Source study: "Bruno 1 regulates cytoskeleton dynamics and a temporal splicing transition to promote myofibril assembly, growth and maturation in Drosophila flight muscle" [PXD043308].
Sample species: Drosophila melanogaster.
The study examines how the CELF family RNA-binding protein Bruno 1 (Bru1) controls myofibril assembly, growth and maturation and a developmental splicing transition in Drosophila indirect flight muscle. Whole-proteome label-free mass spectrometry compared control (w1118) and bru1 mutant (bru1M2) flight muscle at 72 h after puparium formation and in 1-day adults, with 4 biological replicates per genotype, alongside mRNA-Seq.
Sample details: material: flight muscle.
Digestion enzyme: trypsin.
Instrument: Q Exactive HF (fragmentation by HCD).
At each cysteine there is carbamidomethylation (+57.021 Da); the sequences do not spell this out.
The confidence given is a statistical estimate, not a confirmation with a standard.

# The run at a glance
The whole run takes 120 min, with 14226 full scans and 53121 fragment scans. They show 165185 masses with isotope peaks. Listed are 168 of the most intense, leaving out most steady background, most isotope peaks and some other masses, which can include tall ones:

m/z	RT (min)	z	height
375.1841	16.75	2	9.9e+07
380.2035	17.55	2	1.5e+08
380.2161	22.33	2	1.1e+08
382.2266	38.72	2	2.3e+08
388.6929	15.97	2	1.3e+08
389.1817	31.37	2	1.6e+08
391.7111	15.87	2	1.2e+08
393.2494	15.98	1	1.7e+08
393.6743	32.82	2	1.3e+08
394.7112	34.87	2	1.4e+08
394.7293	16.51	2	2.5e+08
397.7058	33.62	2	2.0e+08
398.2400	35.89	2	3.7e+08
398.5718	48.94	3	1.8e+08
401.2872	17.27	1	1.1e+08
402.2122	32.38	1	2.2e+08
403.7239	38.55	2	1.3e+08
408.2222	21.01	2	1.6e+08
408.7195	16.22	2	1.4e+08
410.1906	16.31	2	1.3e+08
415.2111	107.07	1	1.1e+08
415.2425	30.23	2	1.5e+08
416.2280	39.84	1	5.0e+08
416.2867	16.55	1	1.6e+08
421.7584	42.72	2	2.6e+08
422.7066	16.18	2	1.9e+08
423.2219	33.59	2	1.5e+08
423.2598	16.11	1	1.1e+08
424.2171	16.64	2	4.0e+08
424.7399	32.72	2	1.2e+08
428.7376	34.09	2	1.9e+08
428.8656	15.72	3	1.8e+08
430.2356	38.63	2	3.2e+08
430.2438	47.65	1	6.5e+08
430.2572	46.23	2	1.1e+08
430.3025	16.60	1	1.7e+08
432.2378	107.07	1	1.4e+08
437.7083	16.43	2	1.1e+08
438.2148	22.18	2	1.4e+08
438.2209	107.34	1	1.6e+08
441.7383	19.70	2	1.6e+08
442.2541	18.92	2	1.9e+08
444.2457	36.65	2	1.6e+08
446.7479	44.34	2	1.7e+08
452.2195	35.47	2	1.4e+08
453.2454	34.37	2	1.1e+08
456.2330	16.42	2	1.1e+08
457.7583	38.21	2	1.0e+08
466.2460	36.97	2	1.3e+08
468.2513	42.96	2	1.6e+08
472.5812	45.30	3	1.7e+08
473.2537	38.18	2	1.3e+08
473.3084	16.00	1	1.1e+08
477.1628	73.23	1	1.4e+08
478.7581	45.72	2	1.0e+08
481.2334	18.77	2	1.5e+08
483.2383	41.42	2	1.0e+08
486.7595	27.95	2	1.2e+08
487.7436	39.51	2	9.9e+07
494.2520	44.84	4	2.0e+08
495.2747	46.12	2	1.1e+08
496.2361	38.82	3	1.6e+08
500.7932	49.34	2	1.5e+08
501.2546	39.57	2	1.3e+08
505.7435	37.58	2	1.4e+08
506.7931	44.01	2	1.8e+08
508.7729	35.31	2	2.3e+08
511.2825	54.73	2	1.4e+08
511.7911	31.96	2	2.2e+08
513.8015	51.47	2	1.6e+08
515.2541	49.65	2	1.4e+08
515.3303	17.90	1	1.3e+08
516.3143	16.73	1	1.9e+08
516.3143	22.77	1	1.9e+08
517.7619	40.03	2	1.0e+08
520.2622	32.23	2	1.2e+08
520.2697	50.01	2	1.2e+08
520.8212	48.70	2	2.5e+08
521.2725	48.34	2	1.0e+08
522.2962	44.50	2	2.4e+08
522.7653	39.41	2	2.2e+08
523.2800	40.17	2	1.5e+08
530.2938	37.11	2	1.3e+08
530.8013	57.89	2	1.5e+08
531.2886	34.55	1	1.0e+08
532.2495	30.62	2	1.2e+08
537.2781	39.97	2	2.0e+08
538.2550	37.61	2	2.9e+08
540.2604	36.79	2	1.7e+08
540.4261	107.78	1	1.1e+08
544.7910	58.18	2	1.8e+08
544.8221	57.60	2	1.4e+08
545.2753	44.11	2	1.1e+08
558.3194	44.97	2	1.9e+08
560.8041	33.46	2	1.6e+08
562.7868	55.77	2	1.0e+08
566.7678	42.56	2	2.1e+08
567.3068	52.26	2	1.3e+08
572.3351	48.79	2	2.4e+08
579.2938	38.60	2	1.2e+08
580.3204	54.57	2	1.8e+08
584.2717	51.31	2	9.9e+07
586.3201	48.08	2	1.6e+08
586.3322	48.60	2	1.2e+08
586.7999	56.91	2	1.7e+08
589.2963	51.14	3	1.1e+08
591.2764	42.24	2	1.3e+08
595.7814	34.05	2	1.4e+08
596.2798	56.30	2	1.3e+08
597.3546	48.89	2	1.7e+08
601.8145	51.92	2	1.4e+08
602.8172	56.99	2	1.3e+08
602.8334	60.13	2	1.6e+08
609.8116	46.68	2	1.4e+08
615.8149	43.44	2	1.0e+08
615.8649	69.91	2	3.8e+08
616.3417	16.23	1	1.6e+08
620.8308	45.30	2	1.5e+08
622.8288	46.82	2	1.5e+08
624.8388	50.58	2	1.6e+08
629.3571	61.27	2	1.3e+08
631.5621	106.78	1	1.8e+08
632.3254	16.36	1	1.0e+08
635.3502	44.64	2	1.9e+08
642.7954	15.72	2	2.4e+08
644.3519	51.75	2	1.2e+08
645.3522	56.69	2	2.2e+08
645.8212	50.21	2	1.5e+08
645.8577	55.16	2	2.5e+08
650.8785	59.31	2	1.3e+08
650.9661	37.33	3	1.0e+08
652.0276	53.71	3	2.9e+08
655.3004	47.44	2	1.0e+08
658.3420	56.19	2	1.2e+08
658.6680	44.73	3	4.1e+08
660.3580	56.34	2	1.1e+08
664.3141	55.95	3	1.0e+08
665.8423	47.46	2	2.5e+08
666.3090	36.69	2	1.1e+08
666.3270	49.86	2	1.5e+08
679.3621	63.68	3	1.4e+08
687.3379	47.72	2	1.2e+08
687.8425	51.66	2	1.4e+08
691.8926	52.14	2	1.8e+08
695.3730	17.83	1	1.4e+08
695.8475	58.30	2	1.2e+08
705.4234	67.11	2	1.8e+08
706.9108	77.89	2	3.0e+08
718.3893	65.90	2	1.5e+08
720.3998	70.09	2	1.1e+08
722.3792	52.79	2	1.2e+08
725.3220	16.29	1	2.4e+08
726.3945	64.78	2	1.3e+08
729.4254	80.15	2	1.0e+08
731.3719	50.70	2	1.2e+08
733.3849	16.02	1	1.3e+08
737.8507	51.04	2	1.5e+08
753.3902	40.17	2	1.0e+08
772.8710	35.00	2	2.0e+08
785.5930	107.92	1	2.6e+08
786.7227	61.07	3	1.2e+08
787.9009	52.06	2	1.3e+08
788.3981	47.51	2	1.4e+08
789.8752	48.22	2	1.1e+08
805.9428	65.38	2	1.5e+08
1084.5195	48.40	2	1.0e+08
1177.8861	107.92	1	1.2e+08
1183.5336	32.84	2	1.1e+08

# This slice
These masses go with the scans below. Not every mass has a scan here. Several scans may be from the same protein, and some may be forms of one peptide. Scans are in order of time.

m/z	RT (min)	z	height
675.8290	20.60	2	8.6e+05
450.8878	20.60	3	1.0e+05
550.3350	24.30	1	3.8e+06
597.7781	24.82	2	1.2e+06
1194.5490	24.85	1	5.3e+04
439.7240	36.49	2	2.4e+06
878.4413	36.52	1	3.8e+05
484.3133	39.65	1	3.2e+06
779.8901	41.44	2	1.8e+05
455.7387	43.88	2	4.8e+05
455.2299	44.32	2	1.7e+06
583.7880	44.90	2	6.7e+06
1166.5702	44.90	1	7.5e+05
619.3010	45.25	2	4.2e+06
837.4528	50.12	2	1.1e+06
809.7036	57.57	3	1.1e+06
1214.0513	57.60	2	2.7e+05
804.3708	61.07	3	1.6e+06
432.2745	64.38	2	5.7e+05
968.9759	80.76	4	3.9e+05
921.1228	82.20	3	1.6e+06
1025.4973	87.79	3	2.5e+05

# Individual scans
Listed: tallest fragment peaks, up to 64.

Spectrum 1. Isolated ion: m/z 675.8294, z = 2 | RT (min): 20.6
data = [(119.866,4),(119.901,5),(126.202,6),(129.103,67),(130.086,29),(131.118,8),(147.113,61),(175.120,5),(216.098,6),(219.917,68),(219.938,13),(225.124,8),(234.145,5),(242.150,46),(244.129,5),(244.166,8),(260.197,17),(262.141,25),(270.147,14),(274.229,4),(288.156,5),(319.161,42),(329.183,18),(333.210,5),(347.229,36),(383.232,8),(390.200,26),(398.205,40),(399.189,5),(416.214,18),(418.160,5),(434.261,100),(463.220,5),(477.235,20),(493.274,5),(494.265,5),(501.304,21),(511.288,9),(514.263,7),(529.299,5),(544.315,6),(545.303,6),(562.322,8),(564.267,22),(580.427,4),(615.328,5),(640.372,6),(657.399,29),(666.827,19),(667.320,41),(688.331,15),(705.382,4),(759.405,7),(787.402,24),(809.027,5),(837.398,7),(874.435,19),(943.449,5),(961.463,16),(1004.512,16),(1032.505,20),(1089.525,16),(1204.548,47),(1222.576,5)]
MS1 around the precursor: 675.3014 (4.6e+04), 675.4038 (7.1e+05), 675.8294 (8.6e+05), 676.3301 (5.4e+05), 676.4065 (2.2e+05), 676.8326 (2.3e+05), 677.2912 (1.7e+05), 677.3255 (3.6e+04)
Ion assignments: y1 +K 147.113 | y2 +D 262.141 | y3 +G 319.161 | y4 +A 390.200 | y5 +S 477.235 | y6 +S 564.267 | y9 +SSV 837.398 | b4 514.263 | b6 +SS 688.331 | b7 +V 787.402 | b8 +S 874.435 | b9 +S 961.463 | b10 +A 1032.505 | b11 +G 1089.525 | b12 +D 1204.548 | y1-H2O 129.103 | y1-NH3 130.086 | y2-H2O 244.129 | b9-H2O 943.449 | a7 759.405 | a10 1004.512 | parent-H2O 2+ 666.827 | parent-NH3 2+ 667.320 | internal-SAG 216.098
Best match: REVESSVSSAGDK
Chance of being right: 99%
Lower-ranked matches: none found

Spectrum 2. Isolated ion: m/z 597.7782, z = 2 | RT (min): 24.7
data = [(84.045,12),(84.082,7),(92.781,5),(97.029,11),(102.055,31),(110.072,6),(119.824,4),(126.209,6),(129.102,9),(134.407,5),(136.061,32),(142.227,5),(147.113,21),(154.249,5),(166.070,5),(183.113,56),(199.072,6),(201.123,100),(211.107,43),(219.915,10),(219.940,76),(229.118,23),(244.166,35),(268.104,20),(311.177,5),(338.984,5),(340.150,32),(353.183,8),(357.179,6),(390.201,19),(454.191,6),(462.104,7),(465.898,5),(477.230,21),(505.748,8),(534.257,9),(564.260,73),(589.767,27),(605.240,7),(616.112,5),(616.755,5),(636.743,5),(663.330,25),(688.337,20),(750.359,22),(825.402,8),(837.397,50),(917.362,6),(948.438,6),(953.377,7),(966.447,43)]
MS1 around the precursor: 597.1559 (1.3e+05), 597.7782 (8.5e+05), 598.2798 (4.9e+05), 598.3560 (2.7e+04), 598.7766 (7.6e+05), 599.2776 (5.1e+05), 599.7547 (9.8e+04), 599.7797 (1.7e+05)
Against scan 1, this peptide measures about 156.10 Da lighter. The peaks in common include scan 1's y1, y4, y5, y6 and y9.
Ion assignments: y1 +K 147.113 | y4 +AGD 390.201 | y5 +S 477.230 | y6 +S 564.260 | y7 +V 663.330 | y8 +S 750.359 | y9 +S 837.397 | y10 +E 966.447 | b2 +EV 229.118 | y1-H2O 129.102 | y10-H2O 948.438 | b2-H2O 211.107 | b3-H2O 340.150 | a1 102.055 | a2 201.123 | imm(E-H2O) 84.045 | imm(K-NH3) 84.082
Best match: EVESSVSSAGDK
Chance of being right: 99%
Lower-ranked matches: none found

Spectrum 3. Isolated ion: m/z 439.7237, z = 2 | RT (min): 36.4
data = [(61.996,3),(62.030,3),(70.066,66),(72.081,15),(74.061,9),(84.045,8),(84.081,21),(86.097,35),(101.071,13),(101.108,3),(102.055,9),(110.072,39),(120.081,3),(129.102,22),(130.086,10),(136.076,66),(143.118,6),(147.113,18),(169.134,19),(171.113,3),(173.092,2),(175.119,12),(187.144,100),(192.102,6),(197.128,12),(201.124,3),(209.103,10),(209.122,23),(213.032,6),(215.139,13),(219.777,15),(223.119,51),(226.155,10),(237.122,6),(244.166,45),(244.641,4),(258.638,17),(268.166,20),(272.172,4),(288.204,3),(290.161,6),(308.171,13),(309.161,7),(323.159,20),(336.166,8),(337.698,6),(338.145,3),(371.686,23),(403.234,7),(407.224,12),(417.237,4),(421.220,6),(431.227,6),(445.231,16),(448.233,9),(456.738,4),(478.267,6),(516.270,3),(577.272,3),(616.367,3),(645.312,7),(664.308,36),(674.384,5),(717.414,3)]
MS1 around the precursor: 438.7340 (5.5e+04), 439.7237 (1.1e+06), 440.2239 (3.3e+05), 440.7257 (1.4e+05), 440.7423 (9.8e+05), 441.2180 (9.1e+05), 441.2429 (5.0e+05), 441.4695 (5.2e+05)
Ion assignments: y1 +R 175.119 | y2 +L 288.204 | y3 +C 448.233 | y4 +E 577.272 | y5 +S 664.308 | b2 +TL 215.139 | b2-H2O 197.128 | a1 74.061 | a2 187.144 | imm(E-H2O) 84.045 | imm(L/I) 86.097 | imm(E) 102.055
Best match: TLSECLR
Chance of being right: 99%
Lower-ranked matches: none found

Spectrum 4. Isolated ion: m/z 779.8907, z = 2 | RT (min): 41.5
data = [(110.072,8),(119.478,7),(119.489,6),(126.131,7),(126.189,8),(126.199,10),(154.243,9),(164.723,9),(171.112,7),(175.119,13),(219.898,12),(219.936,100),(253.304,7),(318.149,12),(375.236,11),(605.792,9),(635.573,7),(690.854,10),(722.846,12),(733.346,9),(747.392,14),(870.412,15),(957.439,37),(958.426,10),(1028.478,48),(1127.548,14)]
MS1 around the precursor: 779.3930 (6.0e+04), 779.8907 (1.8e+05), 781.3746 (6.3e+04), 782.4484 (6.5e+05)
Ion assignments: y1 +R 175.119 | y3 +TV 375.236 | y6 +NED 733.346 | y7 +H 870.412 | y8 +S 957.439 | y9 +A 1028.478 | y10 +V 1127.548 | y13 2+ +GIM(ox) 722.846 | b2 +IG 171.112 | parent-CH4SO 2+ 747.392 | internal-GIM(ox) 318.149 | imm(H) 110.072
Best match: IGIM(ox)VASHNEDTVR selected as M+1
Chance of being right: 99%
Lower-ranked matches: none found

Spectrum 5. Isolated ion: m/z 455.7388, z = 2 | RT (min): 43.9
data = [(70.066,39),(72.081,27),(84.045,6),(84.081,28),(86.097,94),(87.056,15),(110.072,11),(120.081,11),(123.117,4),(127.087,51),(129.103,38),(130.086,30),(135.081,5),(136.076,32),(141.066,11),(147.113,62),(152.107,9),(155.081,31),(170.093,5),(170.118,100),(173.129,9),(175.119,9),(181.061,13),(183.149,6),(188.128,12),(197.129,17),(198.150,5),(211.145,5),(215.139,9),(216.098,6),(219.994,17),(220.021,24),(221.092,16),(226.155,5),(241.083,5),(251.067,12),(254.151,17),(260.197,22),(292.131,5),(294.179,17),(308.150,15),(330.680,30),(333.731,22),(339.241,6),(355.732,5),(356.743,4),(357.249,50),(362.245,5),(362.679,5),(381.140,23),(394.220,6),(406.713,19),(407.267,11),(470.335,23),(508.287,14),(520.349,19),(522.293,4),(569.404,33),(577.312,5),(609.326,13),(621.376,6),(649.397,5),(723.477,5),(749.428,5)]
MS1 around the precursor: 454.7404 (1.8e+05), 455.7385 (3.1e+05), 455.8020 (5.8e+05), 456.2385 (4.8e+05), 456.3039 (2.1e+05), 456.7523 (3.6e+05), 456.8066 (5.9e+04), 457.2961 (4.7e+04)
Ion assignments: y1 +K 147.113 | y2 +I 260.197 | y3 +F 407.267 | y4 +I 520.349 | y5 +E 649.397 | y1-H2O 129.103 | y1-NH3 130.086 | a1 87.056 | imm(E-H2O) 84.045 | imm(K-NH3) 84.081 | imm(L/I) 86.097 | imm(F) 120.081
Best match: NM(ox)EIFIK
Chance of being right: 99%
Lower-ranked matches: none found

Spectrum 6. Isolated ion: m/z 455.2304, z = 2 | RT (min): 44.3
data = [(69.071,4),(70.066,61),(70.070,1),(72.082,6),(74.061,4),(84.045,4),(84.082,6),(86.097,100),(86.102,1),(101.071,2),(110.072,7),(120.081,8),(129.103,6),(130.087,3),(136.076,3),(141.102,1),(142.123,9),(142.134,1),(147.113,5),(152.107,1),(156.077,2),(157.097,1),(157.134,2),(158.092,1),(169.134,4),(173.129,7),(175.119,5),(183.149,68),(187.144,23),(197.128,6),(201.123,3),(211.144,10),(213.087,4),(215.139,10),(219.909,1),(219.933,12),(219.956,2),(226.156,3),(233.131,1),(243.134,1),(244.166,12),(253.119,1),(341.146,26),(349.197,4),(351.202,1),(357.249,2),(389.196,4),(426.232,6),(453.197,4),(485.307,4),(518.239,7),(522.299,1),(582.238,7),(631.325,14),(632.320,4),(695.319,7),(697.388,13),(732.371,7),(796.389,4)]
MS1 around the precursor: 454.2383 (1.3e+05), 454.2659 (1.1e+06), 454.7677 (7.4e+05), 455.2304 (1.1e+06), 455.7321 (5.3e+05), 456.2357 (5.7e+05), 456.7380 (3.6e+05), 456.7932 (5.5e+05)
Ion assignments: y1 +R 175.119 | y3 +M(ox)M 453.197 | y4 +E 582.238 | y5 +L 695.319 | b2 +IT 215.139 | y1-NH3 158.092 | y3-CH4SO 389.196 | y4-CH4SO 518.239 | y5-CH4SO 631.325 | y6-CH4SO 732.371 | b2-H2O 197.128 | a2 187.144 | imm(T) 74.061 | imm(E-H2O) 84.045 | imm(L/I) 86.097
Best match: ITLEM(ox)MR
Chance of being right: 60%
Lower-ranked matches: ITLEMM(ox)R - 35%

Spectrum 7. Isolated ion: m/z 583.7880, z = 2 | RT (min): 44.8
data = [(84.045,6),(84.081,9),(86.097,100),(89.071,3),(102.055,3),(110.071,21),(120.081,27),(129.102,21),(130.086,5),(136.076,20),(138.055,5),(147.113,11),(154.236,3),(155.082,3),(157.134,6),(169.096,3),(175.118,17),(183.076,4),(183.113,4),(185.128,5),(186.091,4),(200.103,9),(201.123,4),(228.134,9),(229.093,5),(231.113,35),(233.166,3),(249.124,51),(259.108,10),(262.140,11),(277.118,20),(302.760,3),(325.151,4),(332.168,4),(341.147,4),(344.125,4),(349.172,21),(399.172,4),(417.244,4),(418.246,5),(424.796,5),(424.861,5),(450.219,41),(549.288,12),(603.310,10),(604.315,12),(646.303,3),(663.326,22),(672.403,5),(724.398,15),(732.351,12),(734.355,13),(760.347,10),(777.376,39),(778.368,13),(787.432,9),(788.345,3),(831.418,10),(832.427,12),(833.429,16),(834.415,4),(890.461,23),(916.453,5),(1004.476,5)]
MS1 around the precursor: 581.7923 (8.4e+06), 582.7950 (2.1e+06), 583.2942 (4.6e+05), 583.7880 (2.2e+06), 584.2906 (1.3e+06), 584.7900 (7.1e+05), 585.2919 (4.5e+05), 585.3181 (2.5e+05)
Ion assignments: y1 +K 147.113 | y2 +D 262.140 | y3 +S 349.172 | y4 +T 450.219 | y5 +V 549.288 | y6 +N 663.326 | y6 2+ 332.168 | y7 +N 777.376 | y8 +L 890.461 | b2 +EF 277.118 | y1-H2O 129.102 | y1-NH3 130.086 | y6-NH3 646.303 | y7-NH3 760.347 | b2-H2O 259.108 | a1 102.055 | a2 249.124 | internal-VT-H2O 183.113 | internal-VT 201.123 | internal-LN 228.134 | internal-NN 229.093 | imm(E-H2O) 84.045 | imm(K-NH3) 84.081 | imm(L/I) 86.097 | imm(F) 120.081
Best match: EFLNNVTSDK
Chance of being right: 99%
Lower-ranked matches: none found

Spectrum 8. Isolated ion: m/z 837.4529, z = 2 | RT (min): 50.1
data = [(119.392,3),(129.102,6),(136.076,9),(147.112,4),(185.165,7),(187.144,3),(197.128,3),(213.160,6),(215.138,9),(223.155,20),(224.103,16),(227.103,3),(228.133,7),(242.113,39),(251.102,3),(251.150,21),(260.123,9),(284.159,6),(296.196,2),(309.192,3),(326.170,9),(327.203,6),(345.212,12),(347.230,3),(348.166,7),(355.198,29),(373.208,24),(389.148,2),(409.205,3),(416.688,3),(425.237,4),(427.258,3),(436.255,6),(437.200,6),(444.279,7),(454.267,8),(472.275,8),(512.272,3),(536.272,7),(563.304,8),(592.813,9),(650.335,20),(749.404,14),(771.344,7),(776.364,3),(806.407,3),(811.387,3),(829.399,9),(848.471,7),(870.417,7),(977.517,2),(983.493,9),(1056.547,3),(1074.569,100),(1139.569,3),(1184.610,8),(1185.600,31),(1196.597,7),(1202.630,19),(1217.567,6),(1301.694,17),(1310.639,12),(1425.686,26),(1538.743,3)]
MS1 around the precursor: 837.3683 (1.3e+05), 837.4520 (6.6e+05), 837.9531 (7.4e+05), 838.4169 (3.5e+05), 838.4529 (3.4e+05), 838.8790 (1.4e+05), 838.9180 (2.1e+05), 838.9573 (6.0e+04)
Ion assignments: y1 +K 147.112 | y3 +TV 347.230 | y5 +SE 563.304 | y6 +S 650.335 | y7 +V 749.404 | y8 +V 848.471 | y9 +E 977.517 | y10 +P 1074.569 | y11 +Q 1202.630 | y12 +V 1301.694 | b3 +AST 260.123 | b4 +L 373.208 | b5 +V 472.275 | y1-H2O 129.102 | y10-H2O 1056.547 | y11-H2O 1184.610 | y11-NH3 1185.600 | y11-H2O 2+ 592.813 | b3-H2O 242.113 | b4-H2O 355.198 | b5-H2O 454.267 | b13-NH3 1310.639 | a4 345.212 | a5 444.279 | internal-LV-CO 185.165 | internal-TL-CO 187.144 | internal-TL-H2O 197.128 | internal-LV 213.160 | internal-TL 215.138 | internal-PE 227.103 | internal-VQ 228.133 | internal-PEV 326.170 | internal-PEVV 425.237 | internal-PEVVS 512.272
Best match: ASTLVQPEVVSSETVK
Chance of being right: 99%
Lower-ranked matches: none found

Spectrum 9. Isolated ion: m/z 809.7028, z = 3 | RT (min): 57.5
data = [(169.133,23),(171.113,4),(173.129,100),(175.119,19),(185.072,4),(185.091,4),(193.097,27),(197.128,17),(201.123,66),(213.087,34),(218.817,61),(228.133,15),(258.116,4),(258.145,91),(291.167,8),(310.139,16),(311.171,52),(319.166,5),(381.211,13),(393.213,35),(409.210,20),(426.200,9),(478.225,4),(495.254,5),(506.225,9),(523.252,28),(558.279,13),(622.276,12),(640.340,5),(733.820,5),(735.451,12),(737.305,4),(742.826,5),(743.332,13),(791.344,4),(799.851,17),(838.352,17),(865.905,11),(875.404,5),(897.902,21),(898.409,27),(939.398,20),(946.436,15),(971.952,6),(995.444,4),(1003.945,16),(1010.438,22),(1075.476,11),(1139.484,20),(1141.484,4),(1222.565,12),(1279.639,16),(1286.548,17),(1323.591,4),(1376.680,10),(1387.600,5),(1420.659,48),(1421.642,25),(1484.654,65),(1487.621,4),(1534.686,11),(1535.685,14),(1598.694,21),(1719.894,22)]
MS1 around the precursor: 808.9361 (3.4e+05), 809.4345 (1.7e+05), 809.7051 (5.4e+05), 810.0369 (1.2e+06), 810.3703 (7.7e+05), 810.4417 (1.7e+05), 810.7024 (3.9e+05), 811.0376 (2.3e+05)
Ion assignments: y1 +R 175.119 | y4 +M(ox)YH 622.276 | y5 +D 737.305 | y6 +T 838.352 | y7 +T 939.398 | y8 +A 1010.438 | y9 +E 1139.484 | y10 +F 1286.548 | y11 +T 1387.600 | y12 +P 1484.654 | y12 2+ 742.826 | y13 +N 1598.694 | y13 2+ 799.851 | y15 2+ +PV 897.902 | y17 2+ +PD 1003.945 | b2 +SL 201.123 | b3 +G 258.145 | y4-CH4SO 558.279 | y7-CH4SO 875.404 | y8-CH4SO 946.436 | y9-CH4SO 1075.476 | y11-CH4SO 1323.591 | y12-CH4SO 1420.659 | y12-H2O 2+ 733.820 | y13-CH4SO 1534.686 | y13-NH3 2+ 791.344 | y15-CH4SO 2+ 865.905 | y17-CH4SO 2+ 971.952 | y17-NH3 2+ 995.444 | a2 173.129 | internal-PV-CO 169.133 | internal-LG 171.113 | internal-PD-CO 185.091 | internal-PV 197.128 | internal-PD 213.087 | internal-PDP 310.139 | internal-PVN 311.171 | internal-PDPV 409.210 | internal-DPVN 426.200 | internal-PDPVN 523.252 | y15 2+ M+1 898.409 | y13-CH4SO M+1 1535.685
Best match: SLGYPDPVNPTFEATTDM(ox)YHR
Chance of being right: 99%
Lower-ranked matches: none found

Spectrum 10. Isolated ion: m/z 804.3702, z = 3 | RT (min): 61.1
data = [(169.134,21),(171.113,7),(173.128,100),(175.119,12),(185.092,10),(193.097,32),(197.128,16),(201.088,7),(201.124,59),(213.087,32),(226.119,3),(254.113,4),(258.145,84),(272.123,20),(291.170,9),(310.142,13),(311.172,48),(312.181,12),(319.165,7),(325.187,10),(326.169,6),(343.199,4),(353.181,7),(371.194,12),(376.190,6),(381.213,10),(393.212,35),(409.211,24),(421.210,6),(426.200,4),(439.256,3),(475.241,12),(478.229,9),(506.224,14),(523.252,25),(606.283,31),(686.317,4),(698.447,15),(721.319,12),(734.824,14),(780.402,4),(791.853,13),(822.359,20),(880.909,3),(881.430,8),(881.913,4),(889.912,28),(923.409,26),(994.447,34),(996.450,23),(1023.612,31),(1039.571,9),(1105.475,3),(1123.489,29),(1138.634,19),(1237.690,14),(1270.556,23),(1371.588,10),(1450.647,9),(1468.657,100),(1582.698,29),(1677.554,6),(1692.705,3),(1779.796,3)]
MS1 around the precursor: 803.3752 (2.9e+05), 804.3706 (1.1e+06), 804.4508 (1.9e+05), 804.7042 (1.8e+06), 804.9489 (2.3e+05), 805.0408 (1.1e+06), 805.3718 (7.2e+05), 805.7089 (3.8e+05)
Relative to scan 9, this peptide measures about 16.00 Da lighter. Shared peaks include scan 9's b2, b3 and y1. Shifted by that mass: scan 9's y4 to 606.283, y5 to 721.319, y6 to 822.359, y7 to 923.409, y8 to 994.447.
Ion assignments: y1 +R 175.119 | y2 +H 312.181 | y3 +Y 475.241 | y4 +M 606.283 | y5 +D 721.319 | y6 +T 822.359 | y7 +T 923.409 | y8 +A 994.447 | y9 +E 1123.489 | y10 +F 1270.556 | y11 +T 1371.588 | y12 +P 1468.657 | y12 2+ 734.824 | y13 +N 1582.698 | y13 2+ 791.853 | y15 2+ +PV 889.912 | b2 +SL 201.124 | b3 +G 258.145 | b4 +Y 421.210 | y9-H2O 1105.475 | y12-H2O 1450.647 | y15-H2O 2+ 880.909 | a2 173.128 | a4 393.212 | internal-PV-CO 169.134 | internal-LG 171.113 | internal-PD-CO 185.092 | internal-PV 197.128 | internal-PD 213.087 | internal-PDP 310.142 | internal-PVN 311.172 | internal-PDPV 409.211 | internal-DPVN 426.200 | internal-PDPVN 523.252
Best match: SLGYPDPVNPTFEATTDMYHR
Chance of being right: 99%
Lower-ranked matches: none found
Further peaks fit a co-eluting peptide: EAAVVDPVEPELVIK/2 at m/z 804.45, with b2 201.088 | b3 272.123 | b4 371.194 | y6 698.447 | y9 1023.612 | y10 1138.634

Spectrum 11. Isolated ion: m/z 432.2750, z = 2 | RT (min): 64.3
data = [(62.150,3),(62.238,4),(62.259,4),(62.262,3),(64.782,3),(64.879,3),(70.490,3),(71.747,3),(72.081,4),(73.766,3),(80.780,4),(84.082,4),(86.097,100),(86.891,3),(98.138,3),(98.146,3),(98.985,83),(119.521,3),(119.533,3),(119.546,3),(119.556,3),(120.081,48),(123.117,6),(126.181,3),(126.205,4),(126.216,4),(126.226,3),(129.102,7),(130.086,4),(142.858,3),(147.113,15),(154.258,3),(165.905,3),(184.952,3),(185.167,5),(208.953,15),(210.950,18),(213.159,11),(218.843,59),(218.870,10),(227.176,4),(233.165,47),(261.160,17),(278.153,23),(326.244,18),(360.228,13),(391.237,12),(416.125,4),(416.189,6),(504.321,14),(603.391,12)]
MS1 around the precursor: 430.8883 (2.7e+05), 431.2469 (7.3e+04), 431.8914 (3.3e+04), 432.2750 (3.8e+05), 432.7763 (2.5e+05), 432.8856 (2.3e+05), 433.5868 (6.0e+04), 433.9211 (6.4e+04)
Ion assignments: y1 +K 147.113 | y2 +M 278.153 | y3 +L 391.237 | y4 +L 504.321 | y5 +V 603.391 | b2 +LF 261.160 | b3 +V 360.228 | y1-H2O 129.102 | y1-NH3 130.086 | a2 233.165 | internal-VL-CO 185.167 | internal-VL 213.159 | internal-LL 227.176 | internal-VLL 326.244 | imm(V) 72.081 | imm(K-NH3) 84.082 | imm(L/I) 86.097 | imm(F) 120.081
Best match: LFVLLMK
Chance of being right: 99%
Lower-ranked matches: none found

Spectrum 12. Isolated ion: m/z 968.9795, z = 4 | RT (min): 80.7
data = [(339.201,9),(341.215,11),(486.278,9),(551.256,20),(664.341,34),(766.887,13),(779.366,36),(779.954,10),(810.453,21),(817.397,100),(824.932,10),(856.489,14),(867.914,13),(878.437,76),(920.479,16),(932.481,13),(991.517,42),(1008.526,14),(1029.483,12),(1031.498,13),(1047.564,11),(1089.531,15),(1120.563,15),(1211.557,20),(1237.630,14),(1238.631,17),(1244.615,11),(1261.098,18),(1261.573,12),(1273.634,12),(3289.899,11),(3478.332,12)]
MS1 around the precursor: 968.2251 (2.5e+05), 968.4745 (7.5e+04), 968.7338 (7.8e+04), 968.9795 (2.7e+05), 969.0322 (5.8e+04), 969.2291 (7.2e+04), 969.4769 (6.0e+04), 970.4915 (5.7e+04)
Ion assignments: y7 817.397 | y9 +PD 1029.483 | y13 2+ 766.887 | y15 2+ +SD 867.914 | y19 2+ 1089.531 | y21 2+ +DE 1211.557 | y22 2+ +V 1261.098 | b7 810.453 | b11 1237.630 | b11 M+1 1238.631
Best match: EGILHLFPWSGIVDEDSQLSDTFRVPDPQTGQMR selected as M+2
Chance of being right: 90%
Lower-ranked matches: none found

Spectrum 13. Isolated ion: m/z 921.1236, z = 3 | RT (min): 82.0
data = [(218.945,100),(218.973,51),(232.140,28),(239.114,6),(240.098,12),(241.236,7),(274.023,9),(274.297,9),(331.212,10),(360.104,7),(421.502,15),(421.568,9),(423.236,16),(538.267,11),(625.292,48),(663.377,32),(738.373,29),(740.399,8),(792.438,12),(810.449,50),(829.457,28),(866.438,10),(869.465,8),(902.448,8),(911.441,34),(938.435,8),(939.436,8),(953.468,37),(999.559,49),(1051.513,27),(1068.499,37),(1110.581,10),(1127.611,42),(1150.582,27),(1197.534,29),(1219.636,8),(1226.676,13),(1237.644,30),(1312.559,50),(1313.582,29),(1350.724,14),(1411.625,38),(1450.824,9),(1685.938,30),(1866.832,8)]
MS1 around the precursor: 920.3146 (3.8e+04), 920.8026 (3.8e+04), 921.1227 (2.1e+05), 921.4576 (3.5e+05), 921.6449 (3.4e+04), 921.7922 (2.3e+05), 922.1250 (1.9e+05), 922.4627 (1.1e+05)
Ion assignments: y3 +TFR 423.236 | y4 +D 538.267 | y5 +S 625.292 | y6 +L 738.373 | y7 +Q 866.438 | y8 +S 953.468 | y9 +D 1068.499 | y10 +E 1197.534 | y11 +D 1312.559 | y12 +V 1411.625 | b6 663.377 | b7 +F 810.449 | b11 1237.644 | b12 +I 1350.724 | b7-H2O 792.438 | b11-H2O 1219.636 | internal-DED 360.104
Best match: EGILHLFPWSGIVDEDSQLSDTFR
Chance of being right: 99%
Lower-ranked matches: none found

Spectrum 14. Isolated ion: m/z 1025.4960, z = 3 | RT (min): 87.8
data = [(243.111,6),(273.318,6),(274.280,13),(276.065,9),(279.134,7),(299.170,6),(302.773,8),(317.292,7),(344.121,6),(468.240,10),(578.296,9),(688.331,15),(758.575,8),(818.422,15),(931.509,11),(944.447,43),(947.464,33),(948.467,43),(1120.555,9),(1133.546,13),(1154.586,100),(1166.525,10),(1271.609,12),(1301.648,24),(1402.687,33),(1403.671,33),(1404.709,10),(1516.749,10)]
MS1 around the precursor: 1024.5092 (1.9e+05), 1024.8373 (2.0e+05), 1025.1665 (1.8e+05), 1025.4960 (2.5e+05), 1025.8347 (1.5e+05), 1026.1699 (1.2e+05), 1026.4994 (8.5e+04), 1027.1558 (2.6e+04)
Ion assignments: y4 468.240 | y6 +GY 688.331 | y9 +GQA 944.447 | y11 +PL 1154.586 | y12 +F 1301.648 | y13 +T 1402.687 | b7 818.422 | b8 +L 931.509 | internal-CD 276.065 | internal-GQL 299.170
Best match: VICFGQLLGMCDYITFPLGQAGYSAYK selected as M+2
Chance of being right: 90%
Lower-ranked matches: none found

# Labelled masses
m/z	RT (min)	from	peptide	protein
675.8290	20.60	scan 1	REVESSVSSAGDK	slgA
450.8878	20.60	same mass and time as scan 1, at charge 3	REVESSVSSAGDK	slgA
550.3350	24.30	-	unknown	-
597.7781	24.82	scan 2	EVESSVSSAGDK	slgA
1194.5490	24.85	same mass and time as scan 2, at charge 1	EVESSVSSAGDK	slgA
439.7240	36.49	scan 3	TLSECLR	slgA
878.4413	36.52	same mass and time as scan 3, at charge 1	TLSECLR	slgA
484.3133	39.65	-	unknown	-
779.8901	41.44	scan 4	IGIM(ox)VASHNEDTVR selected as M+1	slgA
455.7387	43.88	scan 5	NM(ox)EIFIK	slgA
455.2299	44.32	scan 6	ITLEM(ox)MR (site uncertain)	slgA
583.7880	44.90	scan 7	EFLNNVTSDK	slgA
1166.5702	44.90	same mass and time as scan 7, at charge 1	EFLNNVTSDK	slgA
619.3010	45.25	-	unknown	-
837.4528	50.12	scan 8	ASTLVQPEVVSSETVK	slgA
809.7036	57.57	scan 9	SLGYPDPVNPTFEATTDM(ox)YHR	slgA
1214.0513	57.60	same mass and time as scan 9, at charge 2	SLGYPDPVNPTFEATTDM(ox)YHR	slgA
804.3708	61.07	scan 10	SLGYPDPVNPTFEATTDMYHR	slgA
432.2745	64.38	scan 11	LFVLLMK	slgA
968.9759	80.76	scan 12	EGILHLFPWSGIVDEDSQLSDTFRVPDPQTGQMR selected as M+2	slgA
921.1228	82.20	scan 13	EGILHLFPWSGIVDEDSQLSDTFR	slgA
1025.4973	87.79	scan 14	VICFGQLLGMCDYITFPLGQAGYSAYK selected as M+2	slgA

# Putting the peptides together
- Scans 1, 2, 3, 4, 5, 6, 7, 8, 9, 10, 11, 12, 13 and 14: 13 peptides of Proline dehydrogenase 1, mitochondrial (slgA, Q04499). These scans cover residues 75-90, 167-173, 221-233, 272-278, 367-410, 461-467, 524-551, 566-579 and 596-622 of its 681 residues.